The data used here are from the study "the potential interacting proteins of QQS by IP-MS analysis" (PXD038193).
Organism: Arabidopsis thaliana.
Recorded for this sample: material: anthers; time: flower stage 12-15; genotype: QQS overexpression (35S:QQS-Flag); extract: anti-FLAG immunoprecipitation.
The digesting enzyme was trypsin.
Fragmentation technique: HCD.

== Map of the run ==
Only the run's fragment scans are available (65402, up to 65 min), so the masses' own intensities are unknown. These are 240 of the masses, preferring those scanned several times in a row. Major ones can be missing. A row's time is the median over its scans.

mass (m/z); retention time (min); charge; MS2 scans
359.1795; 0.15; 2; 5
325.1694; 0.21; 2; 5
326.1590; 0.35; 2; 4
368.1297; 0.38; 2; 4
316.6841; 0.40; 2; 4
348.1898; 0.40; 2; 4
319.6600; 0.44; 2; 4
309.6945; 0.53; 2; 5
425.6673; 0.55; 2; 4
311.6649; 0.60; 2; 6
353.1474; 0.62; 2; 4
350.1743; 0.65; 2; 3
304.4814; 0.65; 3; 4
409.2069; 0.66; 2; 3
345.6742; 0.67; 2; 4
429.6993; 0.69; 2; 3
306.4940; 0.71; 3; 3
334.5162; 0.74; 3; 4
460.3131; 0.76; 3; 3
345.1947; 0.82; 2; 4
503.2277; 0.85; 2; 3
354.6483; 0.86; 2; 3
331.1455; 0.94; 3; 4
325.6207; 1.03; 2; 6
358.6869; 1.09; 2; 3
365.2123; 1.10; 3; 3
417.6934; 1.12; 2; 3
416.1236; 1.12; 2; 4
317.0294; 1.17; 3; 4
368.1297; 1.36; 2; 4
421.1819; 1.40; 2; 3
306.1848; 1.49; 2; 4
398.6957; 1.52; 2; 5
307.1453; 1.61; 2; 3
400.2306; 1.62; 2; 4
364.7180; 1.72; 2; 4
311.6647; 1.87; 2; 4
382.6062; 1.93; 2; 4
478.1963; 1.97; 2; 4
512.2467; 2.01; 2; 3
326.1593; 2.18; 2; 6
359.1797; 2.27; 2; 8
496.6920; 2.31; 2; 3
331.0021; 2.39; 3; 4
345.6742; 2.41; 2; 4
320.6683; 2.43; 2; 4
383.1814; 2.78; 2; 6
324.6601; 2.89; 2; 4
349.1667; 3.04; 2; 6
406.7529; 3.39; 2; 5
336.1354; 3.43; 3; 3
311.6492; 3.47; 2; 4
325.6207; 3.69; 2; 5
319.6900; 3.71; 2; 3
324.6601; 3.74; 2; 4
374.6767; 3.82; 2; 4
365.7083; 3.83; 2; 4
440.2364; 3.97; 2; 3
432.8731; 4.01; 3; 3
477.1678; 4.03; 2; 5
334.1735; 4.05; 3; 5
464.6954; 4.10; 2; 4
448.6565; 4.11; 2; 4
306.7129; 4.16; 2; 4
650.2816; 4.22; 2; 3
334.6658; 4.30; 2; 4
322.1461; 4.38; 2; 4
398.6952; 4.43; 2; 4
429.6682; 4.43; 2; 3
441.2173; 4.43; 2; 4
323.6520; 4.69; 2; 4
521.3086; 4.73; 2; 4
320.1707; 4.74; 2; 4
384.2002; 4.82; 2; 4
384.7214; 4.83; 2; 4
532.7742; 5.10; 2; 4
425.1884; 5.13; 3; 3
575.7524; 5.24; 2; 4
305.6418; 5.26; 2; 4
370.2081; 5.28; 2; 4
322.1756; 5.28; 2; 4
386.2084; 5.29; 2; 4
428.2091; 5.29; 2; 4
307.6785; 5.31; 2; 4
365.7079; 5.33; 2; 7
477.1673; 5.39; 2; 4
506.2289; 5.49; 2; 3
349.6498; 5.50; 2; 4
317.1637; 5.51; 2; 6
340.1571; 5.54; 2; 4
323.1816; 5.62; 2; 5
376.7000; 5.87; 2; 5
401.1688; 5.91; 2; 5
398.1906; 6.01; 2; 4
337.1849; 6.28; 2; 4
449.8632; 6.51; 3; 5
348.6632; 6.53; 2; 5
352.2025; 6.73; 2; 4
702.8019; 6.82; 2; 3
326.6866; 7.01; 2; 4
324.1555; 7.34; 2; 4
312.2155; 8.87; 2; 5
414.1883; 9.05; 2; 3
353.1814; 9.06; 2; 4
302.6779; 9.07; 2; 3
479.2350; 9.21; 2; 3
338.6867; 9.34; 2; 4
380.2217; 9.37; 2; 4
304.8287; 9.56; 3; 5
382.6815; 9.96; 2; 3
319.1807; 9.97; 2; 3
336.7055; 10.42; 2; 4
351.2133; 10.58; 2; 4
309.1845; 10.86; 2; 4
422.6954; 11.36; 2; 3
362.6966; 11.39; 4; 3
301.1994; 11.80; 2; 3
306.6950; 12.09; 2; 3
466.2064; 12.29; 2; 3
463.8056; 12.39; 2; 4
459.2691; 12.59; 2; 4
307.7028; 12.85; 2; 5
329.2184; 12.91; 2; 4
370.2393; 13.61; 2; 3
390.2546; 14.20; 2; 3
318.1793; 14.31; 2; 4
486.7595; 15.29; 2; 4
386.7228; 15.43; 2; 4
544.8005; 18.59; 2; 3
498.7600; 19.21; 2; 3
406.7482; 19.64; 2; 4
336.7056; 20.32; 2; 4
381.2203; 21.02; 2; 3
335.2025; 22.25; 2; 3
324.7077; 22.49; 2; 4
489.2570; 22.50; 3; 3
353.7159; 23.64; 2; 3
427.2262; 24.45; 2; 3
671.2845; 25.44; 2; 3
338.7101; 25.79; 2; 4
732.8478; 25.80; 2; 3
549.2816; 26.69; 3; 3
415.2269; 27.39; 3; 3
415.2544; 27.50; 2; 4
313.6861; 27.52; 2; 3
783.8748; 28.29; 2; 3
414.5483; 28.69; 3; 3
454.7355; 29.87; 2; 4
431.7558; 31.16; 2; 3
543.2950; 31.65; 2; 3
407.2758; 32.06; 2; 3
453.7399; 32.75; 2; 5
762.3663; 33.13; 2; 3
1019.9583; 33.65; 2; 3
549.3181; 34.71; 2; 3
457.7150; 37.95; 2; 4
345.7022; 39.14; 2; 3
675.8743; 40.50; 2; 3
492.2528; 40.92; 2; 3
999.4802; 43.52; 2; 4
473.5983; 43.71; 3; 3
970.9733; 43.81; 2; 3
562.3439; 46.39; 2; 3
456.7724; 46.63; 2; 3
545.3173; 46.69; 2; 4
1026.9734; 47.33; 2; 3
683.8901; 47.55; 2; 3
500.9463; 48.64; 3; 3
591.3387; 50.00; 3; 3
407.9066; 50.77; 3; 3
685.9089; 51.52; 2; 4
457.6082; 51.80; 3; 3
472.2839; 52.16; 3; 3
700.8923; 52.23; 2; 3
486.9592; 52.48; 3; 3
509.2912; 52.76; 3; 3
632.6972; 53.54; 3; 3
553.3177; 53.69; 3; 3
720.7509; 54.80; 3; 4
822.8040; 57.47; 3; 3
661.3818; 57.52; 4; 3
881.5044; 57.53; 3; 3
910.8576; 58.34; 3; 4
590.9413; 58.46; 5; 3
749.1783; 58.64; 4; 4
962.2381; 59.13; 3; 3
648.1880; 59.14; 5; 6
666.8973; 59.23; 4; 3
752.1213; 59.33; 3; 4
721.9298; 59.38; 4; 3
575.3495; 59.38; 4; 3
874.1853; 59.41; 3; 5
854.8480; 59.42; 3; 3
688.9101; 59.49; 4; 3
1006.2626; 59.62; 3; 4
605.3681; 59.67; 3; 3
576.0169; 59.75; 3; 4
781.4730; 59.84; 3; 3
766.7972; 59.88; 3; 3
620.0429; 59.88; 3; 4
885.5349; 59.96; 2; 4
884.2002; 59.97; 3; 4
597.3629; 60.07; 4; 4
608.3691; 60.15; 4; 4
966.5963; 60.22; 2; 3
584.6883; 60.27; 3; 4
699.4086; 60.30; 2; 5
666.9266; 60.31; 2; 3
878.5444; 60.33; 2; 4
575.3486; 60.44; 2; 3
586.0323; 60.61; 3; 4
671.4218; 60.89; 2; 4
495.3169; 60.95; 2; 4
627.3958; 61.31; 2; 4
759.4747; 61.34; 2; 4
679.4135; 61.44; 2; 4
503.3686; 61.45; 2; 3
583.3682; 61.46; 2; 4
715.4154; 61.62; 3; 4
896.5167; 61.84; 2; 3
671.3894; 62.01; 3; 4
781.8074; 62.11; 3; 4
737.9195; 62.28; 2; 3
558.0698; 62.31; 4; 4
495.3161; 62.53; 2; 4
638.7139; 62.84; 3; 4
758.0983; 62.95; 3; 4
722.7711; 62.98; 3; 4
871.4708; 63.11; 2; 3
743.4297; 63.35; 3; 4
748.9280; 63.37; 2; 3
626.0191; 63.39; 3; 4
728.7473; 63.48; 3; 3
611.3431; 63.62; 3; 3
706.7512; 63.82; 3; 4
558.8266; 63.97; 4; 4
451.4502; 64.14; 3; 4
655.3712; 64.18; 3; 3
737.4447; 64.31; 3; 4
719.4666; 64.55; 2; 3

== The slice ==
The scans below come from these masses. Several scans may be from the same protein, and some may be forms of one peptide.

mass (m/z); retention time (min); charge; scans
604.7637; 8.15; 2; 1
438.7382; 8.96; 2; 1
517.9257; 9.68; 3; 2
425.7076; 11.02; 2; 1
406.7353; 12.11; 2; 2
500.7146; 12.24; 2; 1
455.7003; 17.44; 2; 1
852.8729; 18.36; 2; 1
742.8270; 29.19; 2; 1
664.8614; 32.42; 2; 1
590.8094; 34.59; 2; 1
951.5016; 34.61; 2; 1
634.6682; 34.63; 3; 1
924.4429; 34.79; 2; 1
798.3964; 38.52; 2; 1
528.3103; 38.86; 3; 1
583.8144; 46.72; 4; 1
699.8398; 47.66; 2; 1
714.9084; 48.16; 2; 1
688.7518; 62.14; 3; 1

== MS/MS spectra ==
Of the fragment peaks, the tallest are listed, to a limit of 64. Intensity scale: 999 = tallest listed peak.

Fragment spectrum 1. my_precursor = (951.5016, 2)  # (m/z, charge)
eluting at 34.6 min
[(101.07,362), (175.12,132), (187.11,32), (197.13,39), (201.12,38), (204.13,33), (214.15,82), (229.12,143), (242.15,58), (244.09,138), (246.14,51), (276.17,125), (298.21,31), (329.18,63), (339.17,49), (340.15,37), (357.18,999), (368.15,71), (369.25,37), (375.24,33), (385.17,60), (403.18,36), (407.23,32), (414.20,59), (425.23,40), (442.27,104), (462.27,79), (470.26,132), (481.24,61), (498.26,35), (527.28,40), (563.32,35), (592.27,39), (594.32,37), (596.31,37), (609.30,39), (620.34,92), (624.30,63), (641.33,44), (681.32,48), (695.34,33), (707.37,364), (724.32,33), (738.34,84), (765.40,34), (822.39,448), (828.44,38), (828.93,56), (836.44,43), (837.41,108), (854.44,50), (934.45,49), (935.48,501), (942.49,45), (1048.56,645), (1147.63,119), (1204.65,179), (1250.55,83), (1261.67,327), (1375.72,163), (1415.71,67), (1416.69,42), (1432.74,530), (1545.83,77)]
Sequence: LDQIGNGGVIIDSGTSVTR, probability 99%
Protein: Aspartyl protease family protein 2 (APF2, Q9LNJ3)
Matched peaks: 101.07 [immonium Q], 175.12 [y1], 187.11 [int(SV)], 201.12 [a2], 214.15 [int(QI-CO)], 229.12 [b2], 242.15 [int(QI)], 244.09 [int(DQ)], 276.17 [y2], 329.18 [a3], 339.17 [b3-H2O], 340.15 [b3-NH3], 357.18 [b3], 375.24 [y3], 414.20 [int(DQIG)], 442.27 [a4], 462.27 [y4], 470.26 [b4], 527.28 [b5], 563.32 [y5], 594.32 [y12-NH3^2], 620.34 [y6], 624.30 [b6-NH3], 641.33 [b6], 681.32 [b7-NH3], 707.37 [y7], 738.34 [b8-NH3], 822.39 [y8], 828.44 [y17-H2O^2], 828.93 [y17-NH3^2], 837.41 [b9-NH3], 854.44 [b9], 935.48 [y9], 942.49 [prec-H2O^2], 1048.56 [y10], 1147.63 [y11], 1204.65 [y12], 1261.67 [y13], 1375.72 [y14], 1415.71 [y15-NH3], 1432.74 [y15], 1545.83 [y16]

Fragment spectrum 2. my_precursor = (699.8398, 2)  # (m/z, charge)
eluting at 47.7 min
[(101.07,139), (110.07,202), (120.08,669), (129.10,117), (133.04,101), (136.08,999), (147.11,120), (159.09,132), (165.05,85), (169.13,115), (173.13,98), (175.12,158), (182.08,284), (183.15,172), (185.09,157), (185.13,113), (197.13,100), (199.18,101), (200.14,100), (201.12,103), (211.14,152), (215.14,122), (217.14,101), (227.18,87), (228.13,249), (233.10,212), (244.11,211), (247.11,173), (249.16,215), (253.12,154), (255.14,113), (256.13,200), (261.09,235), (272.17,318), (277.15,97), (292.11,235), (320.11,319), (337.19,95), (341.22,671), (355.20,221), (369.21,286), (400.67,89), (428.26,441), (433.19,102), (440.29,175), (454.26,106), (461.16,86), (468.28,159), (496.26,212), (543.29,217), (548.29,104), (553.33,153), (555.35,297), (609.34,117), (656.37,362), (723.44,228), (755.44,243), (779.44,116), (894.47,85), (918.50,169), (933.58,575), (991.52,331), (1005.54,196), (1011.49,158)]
Sequence: EMFPDGILYASR, probability 99%
Protein: Serine decarboxylase (SDC, Q9MA74)
Matched peaks: 120.08 [immonium F], 136.08 [immonium Y], 175.12 [y1], 233.10 [a2], 261.09 [b2], 609.34 [y5], 779.44 [y7], 894.47 [y8], 991.52 [y9]

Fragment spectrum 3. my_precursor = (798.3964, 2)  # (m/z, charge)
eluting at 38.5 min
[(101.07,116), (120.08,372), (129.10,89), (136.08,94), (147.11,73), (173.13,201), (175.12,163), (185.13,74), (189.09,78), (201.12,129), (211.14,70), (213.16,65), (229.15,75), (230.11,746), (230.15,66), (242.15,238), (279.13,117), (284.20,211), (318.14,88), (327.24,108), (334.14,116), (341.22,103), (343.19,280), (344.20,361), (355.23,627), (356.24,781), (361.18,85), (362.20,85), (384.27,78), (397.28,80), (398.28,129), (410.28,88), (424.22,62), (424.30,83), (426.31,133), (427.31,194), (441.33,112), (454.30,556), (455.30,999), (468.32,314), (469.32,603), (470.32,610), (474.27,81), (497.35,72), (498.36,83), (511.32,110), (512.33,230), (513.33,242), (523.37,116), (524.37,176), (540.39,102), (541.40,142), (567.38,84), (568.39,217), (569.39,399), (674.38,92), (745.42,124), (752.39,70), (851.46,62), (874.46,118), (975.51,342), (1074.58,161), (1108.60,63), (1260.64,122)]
Sequence: TSFGEVTEATVIADR, probability 90%
Protein: Glycine-rich RNA-binding protein 4, mitochondrial (RBG4, Q9LIS2)
Matched peaks: 120.08 [immonium F], 175.12 [y1], 189.09 [b2], 318.14 [b3-H2O], 361.18 [y3], 474.27 [y4], 674.38 [y6], 745.42 [y7], 874.46 [y8], 975.51 [y9], 1074.58 [y10], 1260.64 [y12]

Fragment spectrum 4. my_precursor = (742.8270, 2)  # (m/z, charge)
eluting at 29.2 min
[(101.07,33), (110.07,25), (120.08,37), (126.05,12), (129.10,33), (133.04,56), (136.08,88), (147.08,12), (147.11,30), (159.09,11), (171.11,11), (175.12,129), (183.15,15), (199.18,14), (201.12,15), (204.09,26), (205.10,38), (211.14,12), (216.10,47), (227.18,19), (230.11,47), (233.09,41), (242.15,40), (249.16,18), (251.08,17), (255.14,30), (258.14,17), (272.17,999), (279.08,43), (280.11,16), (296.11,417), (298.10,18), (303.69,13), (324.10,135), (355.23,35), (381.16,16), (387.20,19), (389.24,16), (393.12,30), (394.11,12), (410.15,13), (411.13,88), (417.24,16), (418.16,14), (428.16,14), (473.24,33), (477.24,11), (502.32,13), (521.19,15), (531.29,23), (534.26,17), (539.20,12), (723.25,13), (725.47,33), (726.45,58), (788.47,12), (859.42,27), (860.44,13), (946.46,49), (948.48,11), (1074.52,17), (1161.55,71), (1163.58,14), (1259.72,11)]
Sequence: C[+57.0215]YSQSDPIFDPR, probability 99%
Protein: Aspartyl protease family protein 2 (APF2, Q9LNJ3)
Matched peaks: 101.07 [immonium Q], 120.08 [immonium F], 133.04 [a1], 136.08 [immonium Y], 175.12 [y1], 183.15 [int(PI-CO)], 211.14 [int(PI)], 216.10 [int(SQ)], 255.14 [y2-NH3], 272.17 [y2], 296.11 [a2], 324.10 [b2], 387.20 [y3], 393.12 [b3-H2O], 411.13 [b3], 418.16 [int(SQSD)], 473.24 [int(DPIF)], 521.19 [b4-H2O], 534.26 [y4], 539.20 [b4], 723.25 [b6-H2O], 859.42 [y7], 946.46 [y8], 1074.52 [y9], 1161.55 [y10]

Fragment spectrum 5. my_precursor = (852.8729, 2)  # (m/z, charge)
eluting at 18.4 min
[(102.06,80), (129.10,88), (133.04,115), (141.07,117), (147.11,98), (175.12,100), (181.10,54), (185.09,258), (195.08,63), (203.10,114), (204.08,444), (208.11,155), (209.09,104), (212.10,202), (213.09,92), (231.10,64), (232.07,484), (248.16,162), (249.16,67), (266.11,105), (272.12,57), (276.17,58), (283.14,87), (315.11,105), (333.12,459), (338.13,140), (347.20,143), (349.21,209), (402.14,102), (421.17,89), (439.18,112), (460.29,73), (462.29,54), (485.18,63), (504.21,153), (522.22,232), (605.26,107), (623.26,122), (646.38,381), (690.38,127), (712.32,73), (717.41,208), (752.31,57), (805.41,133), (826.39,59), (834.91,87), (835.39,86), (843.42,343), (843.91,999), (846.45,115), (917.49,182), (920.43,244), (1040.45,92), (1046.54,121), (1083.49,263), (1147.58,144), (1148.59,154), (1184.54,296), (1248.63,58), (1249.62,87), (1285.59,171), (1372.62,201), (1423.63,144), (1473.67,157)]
Sequence: C[+57.0215]ATSTTYDDTEIATR, probability 99%
Protein: Kinase family with ARM repeat domain-containing protein (CTEXP, F4II29)
Matched peaks: 102.06 [immonium E], 133.04 [a1], 175.12 [y1], 204.08 [a2], 232.07 [b2], 276.17 [y2], 315.11 [b3-H2O], 333.12 [b3], 347.20 [y3], 402.14 [b4-H2O], 460.29 [y4], 690.38 [y6], 805.41 [y7], 920.43 [y8], 1083.49 [y9], 1184.54 [y10], 1285.59 [y11], 1372.62 [y12], 1473.67 [y13]

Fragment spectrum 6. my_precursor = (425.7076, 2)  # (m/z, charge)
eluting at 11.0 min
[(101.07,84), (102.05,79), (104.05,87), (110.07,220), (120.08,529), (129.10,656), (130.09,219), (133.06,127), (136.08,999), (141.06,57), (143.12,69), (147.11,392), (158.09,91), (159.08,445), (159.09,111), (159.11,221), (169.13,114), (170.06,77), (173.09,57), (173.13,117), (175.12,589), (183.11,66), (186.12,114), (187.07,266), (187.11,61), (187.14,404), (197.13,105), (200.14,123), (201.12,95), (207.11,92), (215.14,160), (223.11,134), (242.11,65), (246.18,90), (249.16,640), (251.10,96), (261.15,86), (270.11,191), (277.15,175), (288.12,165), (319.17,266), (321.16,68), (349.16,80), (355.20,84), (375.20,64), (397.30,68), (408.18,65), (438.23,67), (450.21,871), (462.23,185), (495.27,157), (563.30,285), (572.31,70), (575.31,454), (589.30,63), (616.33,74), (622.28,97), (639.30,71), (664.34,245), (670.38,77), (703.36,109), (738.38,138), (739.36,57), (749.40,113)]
Sequence: DATIMGSR, probability 98%
Protein: Serine decarboxylase (SDC, Q9MA74)
Matched peaks: 104.05 [immonium M], 158.09 [y1-NH3], 159.08 [a2], 175.12 [y1], 187.07 [b2], 270.11 [b3-H2O], 288.12 [b3], 319.17 [y3], 450.21 [y4], 563.30 [y5], 664.34 [y6]

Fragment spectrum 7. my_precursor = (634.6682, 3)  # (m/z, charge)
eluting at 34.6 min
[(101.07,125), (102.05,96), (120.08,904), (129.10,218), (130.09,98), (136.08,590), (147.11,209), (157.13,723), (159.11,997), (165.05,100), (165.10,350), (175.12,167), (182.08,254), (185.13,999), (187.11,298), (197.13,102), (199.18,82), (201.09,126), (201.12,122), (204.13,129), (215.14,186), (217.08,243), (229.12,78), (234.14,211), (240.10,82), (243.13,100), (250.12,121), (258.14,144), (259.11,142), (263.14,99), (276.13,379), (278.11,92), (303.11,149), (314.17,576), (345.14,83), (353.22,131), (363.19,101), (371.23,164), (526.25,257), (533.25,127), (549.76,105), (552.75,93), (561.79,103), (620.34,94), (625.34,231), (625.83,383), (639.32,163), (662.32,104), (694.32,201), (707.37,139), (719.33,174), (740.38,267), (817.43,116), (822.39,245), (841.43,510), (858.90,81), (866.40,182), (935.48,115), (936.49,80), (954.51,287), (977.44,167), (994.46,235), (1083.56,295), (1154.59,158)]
Same neutral mass as scan 1, at another charge and at about the same time. The peaks in common include that scan's b2, y1, y6, y7, y8 and y9.
Sequence: LDQIGNGGVIIDSGTSVTR, probability 90%
Protein: Aspartyl protease family protein 2 (APF2, Q9LNJ3)
Matched peaks: 101.07 [immonium Q], 175.12 [y1], 201.12 [a2], 229.12 [b2], 620.34 [y6], 707.37 [y7], 822.39 [y8], 935.48 [y9]
Another precursor seems to contribute: LAELTTLYESK (2+), giving 147.11 [y1], 185.13 [b2], 234.14 [y2], 314.17 [b3], 363.19 [y3], 526.25 [y4], 740.38 [y6], 841.43 [y7], 954.51 [y8], 1083.56 [y9], 1154.59 [y10]

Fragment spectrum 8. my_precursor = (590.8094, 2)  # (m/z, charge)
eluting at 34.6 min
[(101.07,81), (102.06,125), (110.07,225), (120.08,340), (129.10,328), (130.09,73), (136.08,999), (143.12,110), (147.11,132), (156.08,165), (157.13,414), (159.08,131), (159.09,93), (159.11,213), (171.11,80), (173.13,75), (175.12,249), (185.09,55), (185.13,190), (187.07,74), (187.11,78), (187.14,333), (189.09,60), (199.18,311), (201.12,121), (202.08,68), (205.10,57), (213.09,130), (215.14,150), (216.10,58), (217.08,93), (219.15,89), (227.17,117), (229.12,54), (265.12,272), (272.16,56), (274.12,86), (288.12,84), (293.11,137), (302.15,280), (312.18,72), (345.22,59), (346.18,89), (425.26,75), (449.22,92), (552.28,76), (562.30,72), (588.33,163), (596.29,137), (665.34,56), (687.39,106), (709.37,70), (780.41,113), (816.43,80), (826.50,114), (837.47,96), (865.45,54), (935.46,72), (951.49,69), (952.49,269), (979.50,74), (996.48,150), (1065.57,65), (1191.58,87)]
Sequence: ALSEAFLC[+57.0215]AAK, probability 90%
Protein: Uncharacterized protein (AN1_LOCUS1030, A0A654E8H0)
Matched peaks: 102.06 [immonium E], 120.08 [immonium F], 129.10 [y1-H2O], 130.09 [y1-NH3], 147.11 [y1], 157.13 [a2], 185.13 [b2], 201.12 [y2-NH3], 272.16 [b3], 288.12 [int(SEA)], 449.22 [y4], 562.30 [y5], 709.37 [y6], 780.41 [y7], 996.48 [y9]
Another precursor seems to contribute: YETGEPDYEVYLHR (3+), giving 175.12 [y1], 293.11 [b2], 425.26 [y3], 588.33 [y4], 687.39 [y5], 816.43 [y6], 979.50 [y7], 1191.58 [y9]

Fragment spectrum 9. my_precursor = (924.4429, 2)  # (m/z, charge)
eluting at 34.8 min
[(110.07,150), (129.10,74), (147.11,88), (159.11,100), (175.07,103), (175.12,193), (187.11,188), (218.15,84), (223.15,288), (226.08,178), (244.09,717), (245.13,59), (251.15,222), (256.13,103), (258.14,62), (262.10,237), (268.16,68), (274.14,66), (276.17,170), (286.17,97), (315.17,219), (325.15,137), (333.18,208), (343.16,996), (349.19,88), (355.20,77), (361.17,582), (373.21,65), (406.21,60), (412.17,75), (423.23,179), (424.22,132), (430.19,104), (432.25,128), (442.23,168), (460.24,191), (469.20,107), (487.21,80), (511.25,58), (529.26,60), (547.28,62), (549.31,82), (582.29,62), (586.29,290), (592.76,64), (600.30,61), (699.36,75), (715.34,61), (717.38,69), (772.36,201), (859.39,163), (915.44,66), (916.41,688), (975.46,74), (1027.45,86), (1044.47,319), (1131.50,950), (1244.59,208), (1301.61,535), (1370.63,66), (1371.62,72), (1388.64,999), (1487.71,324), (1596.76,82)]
Sequence: SSSVVSGLSQGSGEYFTR, probability 99%
Protein: Aspartyl protease family protein 2 (APF2, Q9LNJ3)
Matched peaks: 159.11 [int(SV-CO)], 175.07 [b2], 175.12 [y1], 187.11 [int(SV)], 244.09 [b3-H2O], 256.13 [int(SSV-H2O)], 258.14 [int(SGL)], 262.10 [b3], 268.16 [int(SVV-H2O)], 274.14 [int(SSV)], 276.17 [y2], 286.17 [int(SVV)], 333.18 [a4], 343.16 [b4-H2O], 361.17 [b4], 373.21 [int(SSVV)], 406.21 [y3-NH3], 423.23 [y3], 432.25 [a5], 442.23 [b5-H2O], 460.24 [b5], 529.26 [b6-H2O], 547.28 [b6], 586.29 [y4], 699.36 [b8-H2O], 715.34 [y5], 717.38 [b8], 772.36 [y6], 859.39 [y7], 916.41 [y8], 1027.45 [y9-NH3], 1044.47 [y9], 1131.50 [y10], 1244.59 [y11], 1301.61 [y12], 1370.63 [y13-H2O], 1371.62 [y13-NH3], 1388.64 [y13], 1487.71 [y14]

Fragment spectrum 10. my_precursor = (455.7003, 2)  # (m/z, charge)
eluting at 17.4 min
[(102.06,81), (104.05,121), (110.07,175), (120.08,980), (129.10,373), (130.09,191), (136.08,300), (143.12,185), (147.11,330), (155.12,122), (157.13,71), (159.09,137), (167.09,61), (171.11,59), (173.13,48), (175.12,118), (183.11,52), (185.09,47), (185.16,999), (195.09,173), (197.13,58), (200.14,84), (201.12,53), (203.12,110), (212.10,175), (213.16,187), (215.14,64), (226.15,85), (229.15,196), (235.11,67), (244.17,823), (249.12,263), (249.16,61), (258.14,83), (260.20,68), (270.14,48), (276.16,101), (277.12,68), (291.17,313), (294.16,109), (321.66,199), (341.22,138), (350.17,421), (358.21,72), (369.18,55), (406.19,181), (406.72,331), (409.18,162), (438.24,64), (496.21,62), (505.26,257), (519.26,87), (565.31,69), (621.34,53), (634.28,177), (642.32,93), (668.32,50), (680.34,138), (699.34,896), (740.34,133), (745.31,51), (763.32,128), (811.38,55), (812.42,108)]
Sequence: FEDGWEK, probability 99%
Protein: Calreticulin-1 (CRT1, O04151)
Matched peaks: 102.06 [immonium E], 120.08 [immonium F], 129.10 [y1-H2O], 130.09 [y1-NH3], 147.11 [y1], 159.09 [immonium W], 249.12 [a2], 258.14 [y2-H2O], 276.16 [y2], 277.12 [b2], 519.26 [y4], 634.28 [y5], 763.32 [y6]

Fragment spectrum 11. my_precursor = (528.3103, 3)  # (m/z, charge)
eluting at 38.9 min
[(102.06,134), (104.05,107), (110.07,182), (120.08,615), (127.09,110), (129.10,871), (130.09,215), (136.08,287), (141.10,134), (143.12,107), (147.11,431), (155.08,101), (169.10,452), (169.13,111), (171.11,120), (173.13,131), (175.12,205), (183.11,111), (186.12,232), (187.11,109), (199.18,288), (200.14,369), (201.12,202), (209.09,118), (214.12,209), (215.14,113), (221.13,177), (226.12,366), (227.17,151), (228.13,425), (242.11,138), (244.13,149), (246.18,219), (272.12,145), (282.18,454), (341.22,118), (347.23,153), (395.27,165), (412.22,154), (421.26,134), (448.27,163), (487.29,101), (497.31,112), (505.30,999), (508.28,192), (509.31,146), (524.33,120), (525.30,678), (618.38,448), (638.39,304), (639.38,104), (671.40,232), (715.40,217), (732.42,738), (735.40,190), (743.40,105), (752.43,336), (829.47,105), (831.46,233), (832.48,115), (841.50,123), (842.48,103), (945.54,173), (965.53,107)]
Sequence: DKPAILNVNIGTTVK, probability 99%
Protein: Serine decarboxylase (SDC, Q9MA74)
Matched peaks: 129.10 [y1-H2O], 130.09 [y1-NH3], 141.10 [int(PA-CO)], 143.12 [int(IG-CO)], 147.11 [y1], 169.10 [int(PA)], 171.11 [int(IG)], 173.13 [int(TV-CO)], 183.11 [int(TV-H2O)], 186.12 [int(NV-CO)], 199.18 [int(IL-CO)], 200.14 [int(LN-CO)], 201.12 [int(TV)], 214.12 [int(NV)], 226.12 [b2-H2O], 227.17 [int(IL)], 228.13 [int(LN)], 244.13 [b2], 246.18 [y2], 282.18 [int(PAI)], 347.23 [y3], 395.27 [int(PAIL)], 412.22 [b4], 448.27 [y4], 487.29 [y5-H2O], 497.31 [a5], 505.30 [y5], 508.28 [b5-NH3], 509.31 [int(PAILN)], 525.30 [b5], 618.38 [y6], 638.39 [b6], 715.40 [y7-NH3], 732.42 [y7], 735.40 [b7-NH3], 752.43 [b7], 945.54 [y9], 965.53 [b9]

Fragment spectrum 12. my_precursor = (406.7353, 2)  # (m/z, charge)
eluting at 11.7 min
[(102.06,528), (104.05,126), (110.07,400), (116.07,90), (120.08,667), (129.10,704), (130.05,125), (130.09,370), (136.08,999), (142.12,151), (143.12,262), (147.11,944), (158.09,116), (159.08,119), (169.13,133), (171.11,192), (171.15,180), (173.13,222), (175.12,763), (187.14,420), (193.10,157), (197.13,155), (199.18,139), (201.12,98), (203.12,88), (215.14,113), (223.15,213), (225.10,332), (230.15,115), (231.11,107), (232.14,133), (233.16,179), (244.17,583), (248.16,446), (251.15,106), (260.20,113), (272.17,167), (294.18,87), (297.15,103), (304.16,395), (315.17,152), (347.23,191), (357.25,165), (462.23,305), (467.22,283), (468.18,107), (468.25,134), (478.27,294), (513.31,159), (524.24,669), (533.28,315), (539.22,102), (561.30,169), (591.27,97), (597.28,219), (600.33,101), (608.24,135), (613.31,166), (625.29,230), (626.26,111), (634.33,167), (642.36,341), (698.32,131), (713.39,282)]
Sequence: VAEQLPR, probability 75%
Protein: Kinase family with ARM repeat domain-containing protein (CTEXP, F4II29), if the peptide is right
Matched peaks: 102.06 [immonium E], 143.12 [a2], 158.09 [y1-NH3], 171.11 [b2], 175.12 [y1], 272.17 [y2], 513.31 [y4], 642.36 [y5], 713.39 [y6]

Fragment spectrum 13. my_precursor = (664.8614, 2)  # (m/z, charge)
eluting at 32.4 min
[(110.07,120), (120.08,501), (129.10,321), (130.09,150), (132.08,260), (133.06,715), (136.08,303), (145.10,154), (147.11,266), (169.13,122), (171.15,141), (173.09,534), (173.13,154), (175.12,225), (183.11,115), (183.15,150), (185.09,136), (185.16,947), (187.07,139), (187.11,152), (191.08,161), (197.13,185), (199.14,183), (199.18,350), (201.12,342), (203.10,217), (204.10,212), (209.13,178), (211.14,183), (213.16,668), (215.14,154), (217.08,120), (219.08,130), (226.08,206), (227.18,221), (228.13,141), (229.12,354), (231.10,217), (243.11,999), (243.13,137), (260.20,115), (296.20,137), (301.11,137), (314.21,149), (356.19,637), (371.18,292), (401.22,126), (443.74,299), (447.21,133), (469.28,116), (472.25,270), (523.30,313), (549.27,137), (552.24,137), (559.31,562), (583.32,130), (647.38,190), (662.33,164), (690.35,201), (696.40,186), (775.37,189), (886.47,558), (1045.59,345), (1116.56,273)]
Sequence: IVTEPVMPLSDK, probability 99%
Protein: Kinase family with ARM repeat domain-containing protein (CTEXP, F4II29)
Matched peaks: 129.10 [y1-H2O], 130.09 [y1-NH3], 147.11 [y1], 185.16 [a2], 213.16 [b2], 296.20 [b3-H2O], 314.21 [b3], 443.74 [y8^2], 559.31 [y5], 690.35 [y6], 886.47 [y8], 1116.56 [y10]

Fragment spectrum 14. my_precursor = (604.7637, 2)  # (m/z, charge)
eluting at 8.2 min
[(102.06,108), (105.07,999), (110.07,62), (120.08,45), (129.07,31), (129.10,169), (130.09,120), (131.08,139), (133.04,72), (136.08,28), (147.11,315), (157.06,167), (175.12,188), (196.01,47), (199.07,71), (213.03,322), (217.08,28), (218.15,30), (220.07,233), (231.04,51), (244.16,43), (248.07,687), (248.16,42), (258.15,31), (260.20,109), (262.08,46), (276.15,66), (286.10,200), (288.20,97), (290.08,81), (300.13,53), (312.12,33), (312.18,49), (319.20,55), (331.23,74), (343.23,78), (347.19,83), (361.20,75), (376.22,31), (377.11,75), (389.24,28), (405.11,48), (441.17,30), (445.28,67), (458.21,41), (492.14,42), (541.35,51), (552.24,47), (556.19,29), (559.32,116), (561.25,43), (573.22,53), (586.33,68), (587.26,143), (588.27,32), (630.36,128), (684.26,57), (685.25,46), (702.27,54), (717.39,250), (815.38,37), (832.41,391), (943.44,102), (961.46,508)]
Sequence: SC[+57.0215]EDSANNAIK, probability 99%
Protein: Glycine-rich RNA-binding protein 4, mitochondrial (RBG4, Q9LIS2)
Matched peaks: 102.06 [immonium E], 129.10 [y1-H2O], 130.09 [y1-NH3], 133.04 [immonium C(cam)], 147.11 [y1], 220.07 [a2], 248.07 [b2], 260.20 [y2], 262.08 [int(C[+57.0215]E-CO)], 290.08 [int(C[+57.0215]E)], 300.13 [int(ANN)], 331.23 [y3], 377.11 [b3], 405.11 [int(C[+57.0215]ED)], 445.28 [y4], 492.14 [b4], 552.24 [y10-H2O^2], 559.32 [y5], 630.36 [y6], 717.39 [y7], 832.41 [y8], 943.44 [y9-H2O], 961.46 [y9]

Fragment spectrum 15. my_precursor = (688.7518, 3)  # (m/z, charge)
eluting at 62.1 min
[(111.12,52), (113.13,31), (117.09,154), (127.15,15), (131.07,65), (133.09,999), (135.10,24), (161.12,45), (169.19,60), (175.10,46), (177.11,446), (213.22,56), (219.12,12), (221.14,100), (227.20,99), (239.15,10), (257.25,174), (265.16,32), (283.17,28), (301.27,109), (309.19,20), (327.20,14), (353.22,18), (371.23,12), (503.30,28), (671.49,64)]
Sequence: no reliable match

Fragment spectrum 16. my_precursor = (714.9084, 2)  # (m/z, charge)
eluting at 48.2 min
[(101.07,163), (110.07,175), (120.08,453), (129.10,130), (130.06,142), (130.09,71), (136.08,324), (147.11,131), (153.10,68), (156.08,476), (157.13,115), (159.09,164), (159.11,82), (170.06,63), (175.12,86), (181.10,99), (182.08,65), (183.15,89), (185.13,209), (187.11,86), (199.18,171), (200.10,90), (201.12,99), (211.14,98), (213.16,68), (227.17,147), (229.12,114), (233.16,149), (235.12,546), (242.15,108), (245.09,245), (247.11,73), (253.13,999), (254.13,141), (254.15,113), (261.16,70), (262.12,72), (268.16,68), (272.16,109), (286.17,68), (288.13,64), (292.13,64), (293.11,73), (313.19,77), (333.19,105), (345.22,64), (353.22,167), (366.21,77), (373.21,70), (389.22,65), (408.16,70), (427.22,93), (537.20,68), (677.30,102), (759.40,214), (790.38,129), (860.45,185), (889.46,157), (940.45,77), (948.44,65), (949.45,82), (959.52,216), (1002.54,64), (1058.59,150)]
Sequence: LASVVVTPTLDWK, probability 99%
Protein: Kinase family with ARM repeat domain-containing protein (CTEXP, F4II29)
Matched peaks: 129.10 [y1-H2O], 130.09 [y1-NH3], 147.11 [y1], 157.13 [a2], 159.09 [immonium W], 185.13 [b2], 254.15 [b3-H2O], 268.16 [int(SVV-H2O)], 272.16 [b3], 286.17 [int(SVV)], 333.19 [y2], 353.22 [b4-H2O], 427.22 [int(PTLD)], 759.40 [y6], 860.45 [y7], 959.52 [y8], 1058.59 [y9]

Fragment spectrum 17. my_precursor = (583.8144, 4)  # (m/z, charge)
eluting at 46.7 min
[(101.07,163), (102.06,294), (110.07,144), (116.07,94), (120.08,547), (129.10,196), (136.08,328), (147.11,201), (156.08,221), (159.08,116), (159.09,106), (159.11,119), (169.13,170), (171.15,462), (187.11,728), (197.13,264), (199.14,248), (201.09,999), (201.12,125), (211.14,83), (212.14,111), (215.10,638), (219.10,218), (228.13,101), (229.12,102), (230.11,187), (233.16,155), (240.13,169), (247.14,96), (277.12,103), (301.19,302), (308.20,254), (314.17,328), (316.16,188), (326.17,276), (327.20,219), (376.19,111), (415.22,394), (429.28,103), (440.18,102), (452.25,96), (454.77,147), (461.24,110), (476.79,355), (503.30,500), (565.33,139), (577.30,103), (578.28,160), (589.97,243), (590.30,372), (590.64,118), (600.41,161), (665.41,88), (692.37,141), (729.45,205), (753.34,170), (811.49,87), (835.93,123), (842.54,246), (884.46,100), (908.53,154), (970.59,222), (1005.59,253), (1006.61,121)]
Sequence: ASVPPLPPGSLYMEEVHVKPGK, probability 90%
Protein: PHAF1 protein At3g51130 (At3g51130, Q9SD33)
Matched peaks: 102.06 [immonium E], 110.07 [immonium H], 129.10 [y1-H2O], 136.08 [immonium Y], 147.11 [y1], 159.08 [b2], 187.11 [y2-NH3], 240.13 [b3-H2O], 301.19 [y3], 308.20 [int(PPL)], 429.28 [y4], 452.25 [b5], 565.33 [b6], 577.30 [y10^2], 589.97 [y16^3], 665.41 [y6], 692.37 [y19^3], 835.93 [y15^2], 884.46 [y16^2]

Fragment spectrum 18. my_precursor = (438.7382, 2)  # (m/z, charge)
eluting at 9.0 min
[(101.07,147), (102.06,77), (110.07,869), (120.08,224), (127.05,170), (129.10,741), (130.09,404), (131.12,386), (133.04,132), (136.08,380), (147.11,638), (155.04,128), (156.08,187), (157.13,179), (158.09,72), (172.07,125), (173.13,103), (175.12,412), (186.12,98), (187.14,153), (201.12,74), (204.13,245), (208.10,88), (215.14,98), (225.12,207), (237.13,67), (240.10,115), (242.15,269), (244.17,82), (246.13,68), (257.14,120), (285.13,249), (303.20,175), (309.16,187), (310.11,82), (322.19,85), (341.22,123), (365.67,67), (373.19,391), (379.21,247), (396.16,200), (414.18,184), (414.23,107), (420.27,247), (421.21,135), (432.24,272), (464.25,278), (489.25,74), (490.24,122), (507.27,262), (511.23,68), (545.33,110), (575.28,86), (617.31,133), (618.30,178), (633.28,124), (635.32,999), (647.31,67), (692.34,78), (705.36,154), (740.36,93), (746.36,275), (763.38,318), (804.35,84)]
Sequence: IQQQGFR, probability 99%
Protein: Aspartyl protease family protein 2 (APF2, Q9LNJ3)
Matched peaks: 101.07 [immonium Q], 120.08 [immonium F], 158.09 [y1-NH3], 175.12 [y1], 225.12 [b2-NH3], 242.15 [b2], 322.19 [y2], 379.21 [y3], 490.24 [y4-NH3], 507.27 [y4], 618.30 [y5-NH3], 635.32 [y5], 746.36 [y6-NH3], 763.38 [y6]

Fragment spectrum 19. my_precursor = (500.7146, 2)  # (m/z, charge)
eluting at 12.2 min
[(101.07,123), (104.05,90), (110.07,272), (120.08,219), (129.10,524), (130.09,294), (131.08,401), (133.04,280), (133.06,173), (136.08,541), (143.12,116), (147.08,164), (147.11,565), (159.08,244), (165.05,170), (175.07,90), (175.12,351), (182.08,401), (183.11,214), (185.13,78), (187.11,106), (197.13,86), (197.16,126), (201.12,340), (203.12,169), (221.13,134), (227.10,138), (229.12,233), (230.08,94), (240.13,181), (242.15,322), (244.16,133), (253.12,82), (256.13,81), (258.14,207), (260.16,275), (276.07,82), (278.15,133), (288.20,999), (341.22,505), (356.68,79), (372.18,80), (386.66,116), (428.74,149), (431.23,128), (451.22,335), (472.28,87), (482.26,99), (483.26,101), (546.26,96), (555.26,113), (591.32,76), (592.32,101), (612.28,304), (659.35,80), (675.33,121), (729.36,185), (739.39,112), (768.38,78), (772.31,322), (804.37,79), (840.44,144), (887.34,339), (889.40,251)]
Sequence: LDC[+57.0215]GGGYMK, probability 99%
Protein: Calreticulin-1 (CRT1, O04151) (or a close relative)
Matched peaks: 104.05 [immonium M], 129.10 [y1-H2O], 130.09 [y1-NH3], 133.04 [immonium C(cam)], 136.08 [immonium Y], 147.11 [y1], 201.12 [a2], 229.12 [b2], 278.15 [y2], 386.66 [y7^2], 555.26 [y5], 612.28 [y6], 772.31 [y7], 887.34 [y8]

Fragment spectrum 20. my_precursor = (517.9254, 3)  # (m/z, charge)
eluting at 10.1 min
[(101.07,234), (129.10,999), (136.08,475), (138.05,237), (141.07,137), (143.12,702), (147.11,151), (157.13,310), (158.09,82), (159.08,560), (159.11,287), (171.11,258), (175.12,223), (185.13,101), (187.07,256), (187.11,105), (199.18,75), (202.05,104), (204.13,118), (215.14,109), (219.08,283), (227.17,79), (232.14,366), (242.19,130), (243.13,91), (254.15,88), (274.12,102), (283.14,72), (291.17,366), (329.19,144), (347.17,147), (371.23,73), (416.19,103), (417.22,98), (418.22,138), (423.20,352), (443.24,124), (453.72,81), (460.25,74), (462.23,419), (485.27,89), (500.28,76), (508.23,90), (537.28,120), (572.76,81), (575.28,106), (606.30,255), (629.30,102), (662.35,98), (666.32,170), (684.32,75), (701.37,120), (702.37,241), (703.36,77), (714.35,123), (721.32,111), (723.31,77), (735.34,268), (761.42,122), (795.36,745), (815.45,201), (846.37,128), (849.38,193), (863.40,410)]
Sequence: ALSGNNAQDGHLAAGR, probability 30%
Protein: Kinase family with ARM repeat domain-containing protein (CTEXP, F4II29), if the peptide is right
Matched peaks: 101.07 [immonium Q], 157.13 [a2], 158.09 [y1-NH3], 175.12 [y1], 185.13 [b2], 232.14 [y2], 254.15 [b3-H2O], 453.72 [y9-H2O^2], 684.32 [y14^2]

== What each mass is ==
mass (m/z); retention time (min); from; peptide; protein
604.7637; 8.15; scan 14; SC[+57.0215]EDSANNAIK; RBG4
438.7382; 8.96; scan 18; IQQQGFR; APF2
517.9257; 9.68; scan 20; ALSGNNAQDGHLAAGR (only a guess); CTEXP, if the peptide is right
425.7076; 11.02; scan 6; DATIMGSR; SDC
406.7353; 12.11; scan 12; VAEQLPR (uncertain); CTEXP, if the peptide is right
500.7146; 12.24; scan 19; LDC[+57.0215]GGGYMK; CRT1 (or a close relative)
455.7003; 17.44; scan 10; FEDGWEK; CRT1
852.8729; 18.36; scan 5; C[+57.0215]ATSTTYDDTEIATR; CTEXP
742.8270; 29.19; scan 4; C[+57.0215]YSQSDPIFDPR; APF2
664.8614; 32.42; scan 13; IVTEPVMPLSDK; CTEXP
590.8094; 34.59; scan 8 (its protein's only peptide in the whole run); ALSEAFLC[+57.0215]AAK; Uncharacterized protein (A0A654E8H0) (rests on one peptide)
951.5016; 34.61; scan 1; LDQIGNGGVIIDSGTSVTR; APF2
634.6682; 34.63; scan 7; LDQIGNGGVIIDSGTSVTR; APF2
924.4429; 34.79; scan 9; SSSVVSGLSQGSGEYFTR; APF2
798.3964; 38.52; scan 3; TSFGEVTEATVIADR; RBG4
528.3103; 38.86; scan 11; DKPAILNVNIGTTVK; SDC
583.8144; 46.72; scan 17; ASVPPLPPGSLYMEEVHVKPGK; At3g51130
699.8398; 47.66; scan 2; EMFPDGILYASR; SDC
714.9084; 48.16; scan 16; LASVVVTPTLDWK; CTEXP
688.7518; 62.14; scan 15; unassigned; -

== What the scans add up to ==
- Scans 1, 4, 7, 9 and 18: 4 peptides of Aspartyl protease family protein 2 (APF2, Q9LNJ3). These scans cover residues 128-145, 176-187, 354-372 and 461-467 of its 485 residues.
- Scans 2, 6 and 11: 3 peptides of Serine decarboxylase (SDC, Q9MA74). These scans cover residues 187-198, 240-254 and 346-353 of its 482 residues.
- Scans 3 and 14: 2 peptides of Glycine-rich RNA-binding protein 4, mitochondrial (RBG4, Q9LIS2). These scans cover residues 56-70 and 84-94 of its 136 residues.
- Scans 5, 13 and 16: 3 peptides of Kinase family with ARM repeat domain-containing protein (CTEXP, F4II29). These scans cover residues 104-115, 157-169 and 508-522 of its 798 residues. Scans 12 and 20 may belong here too.
- Scans 10 and 19: 2 peptides of Calreticulin-1 (CRT1, O04151). These scans cover residues 30-36 and 106-114 of its 425 residues. 1 of the peptides could also come from a close relative.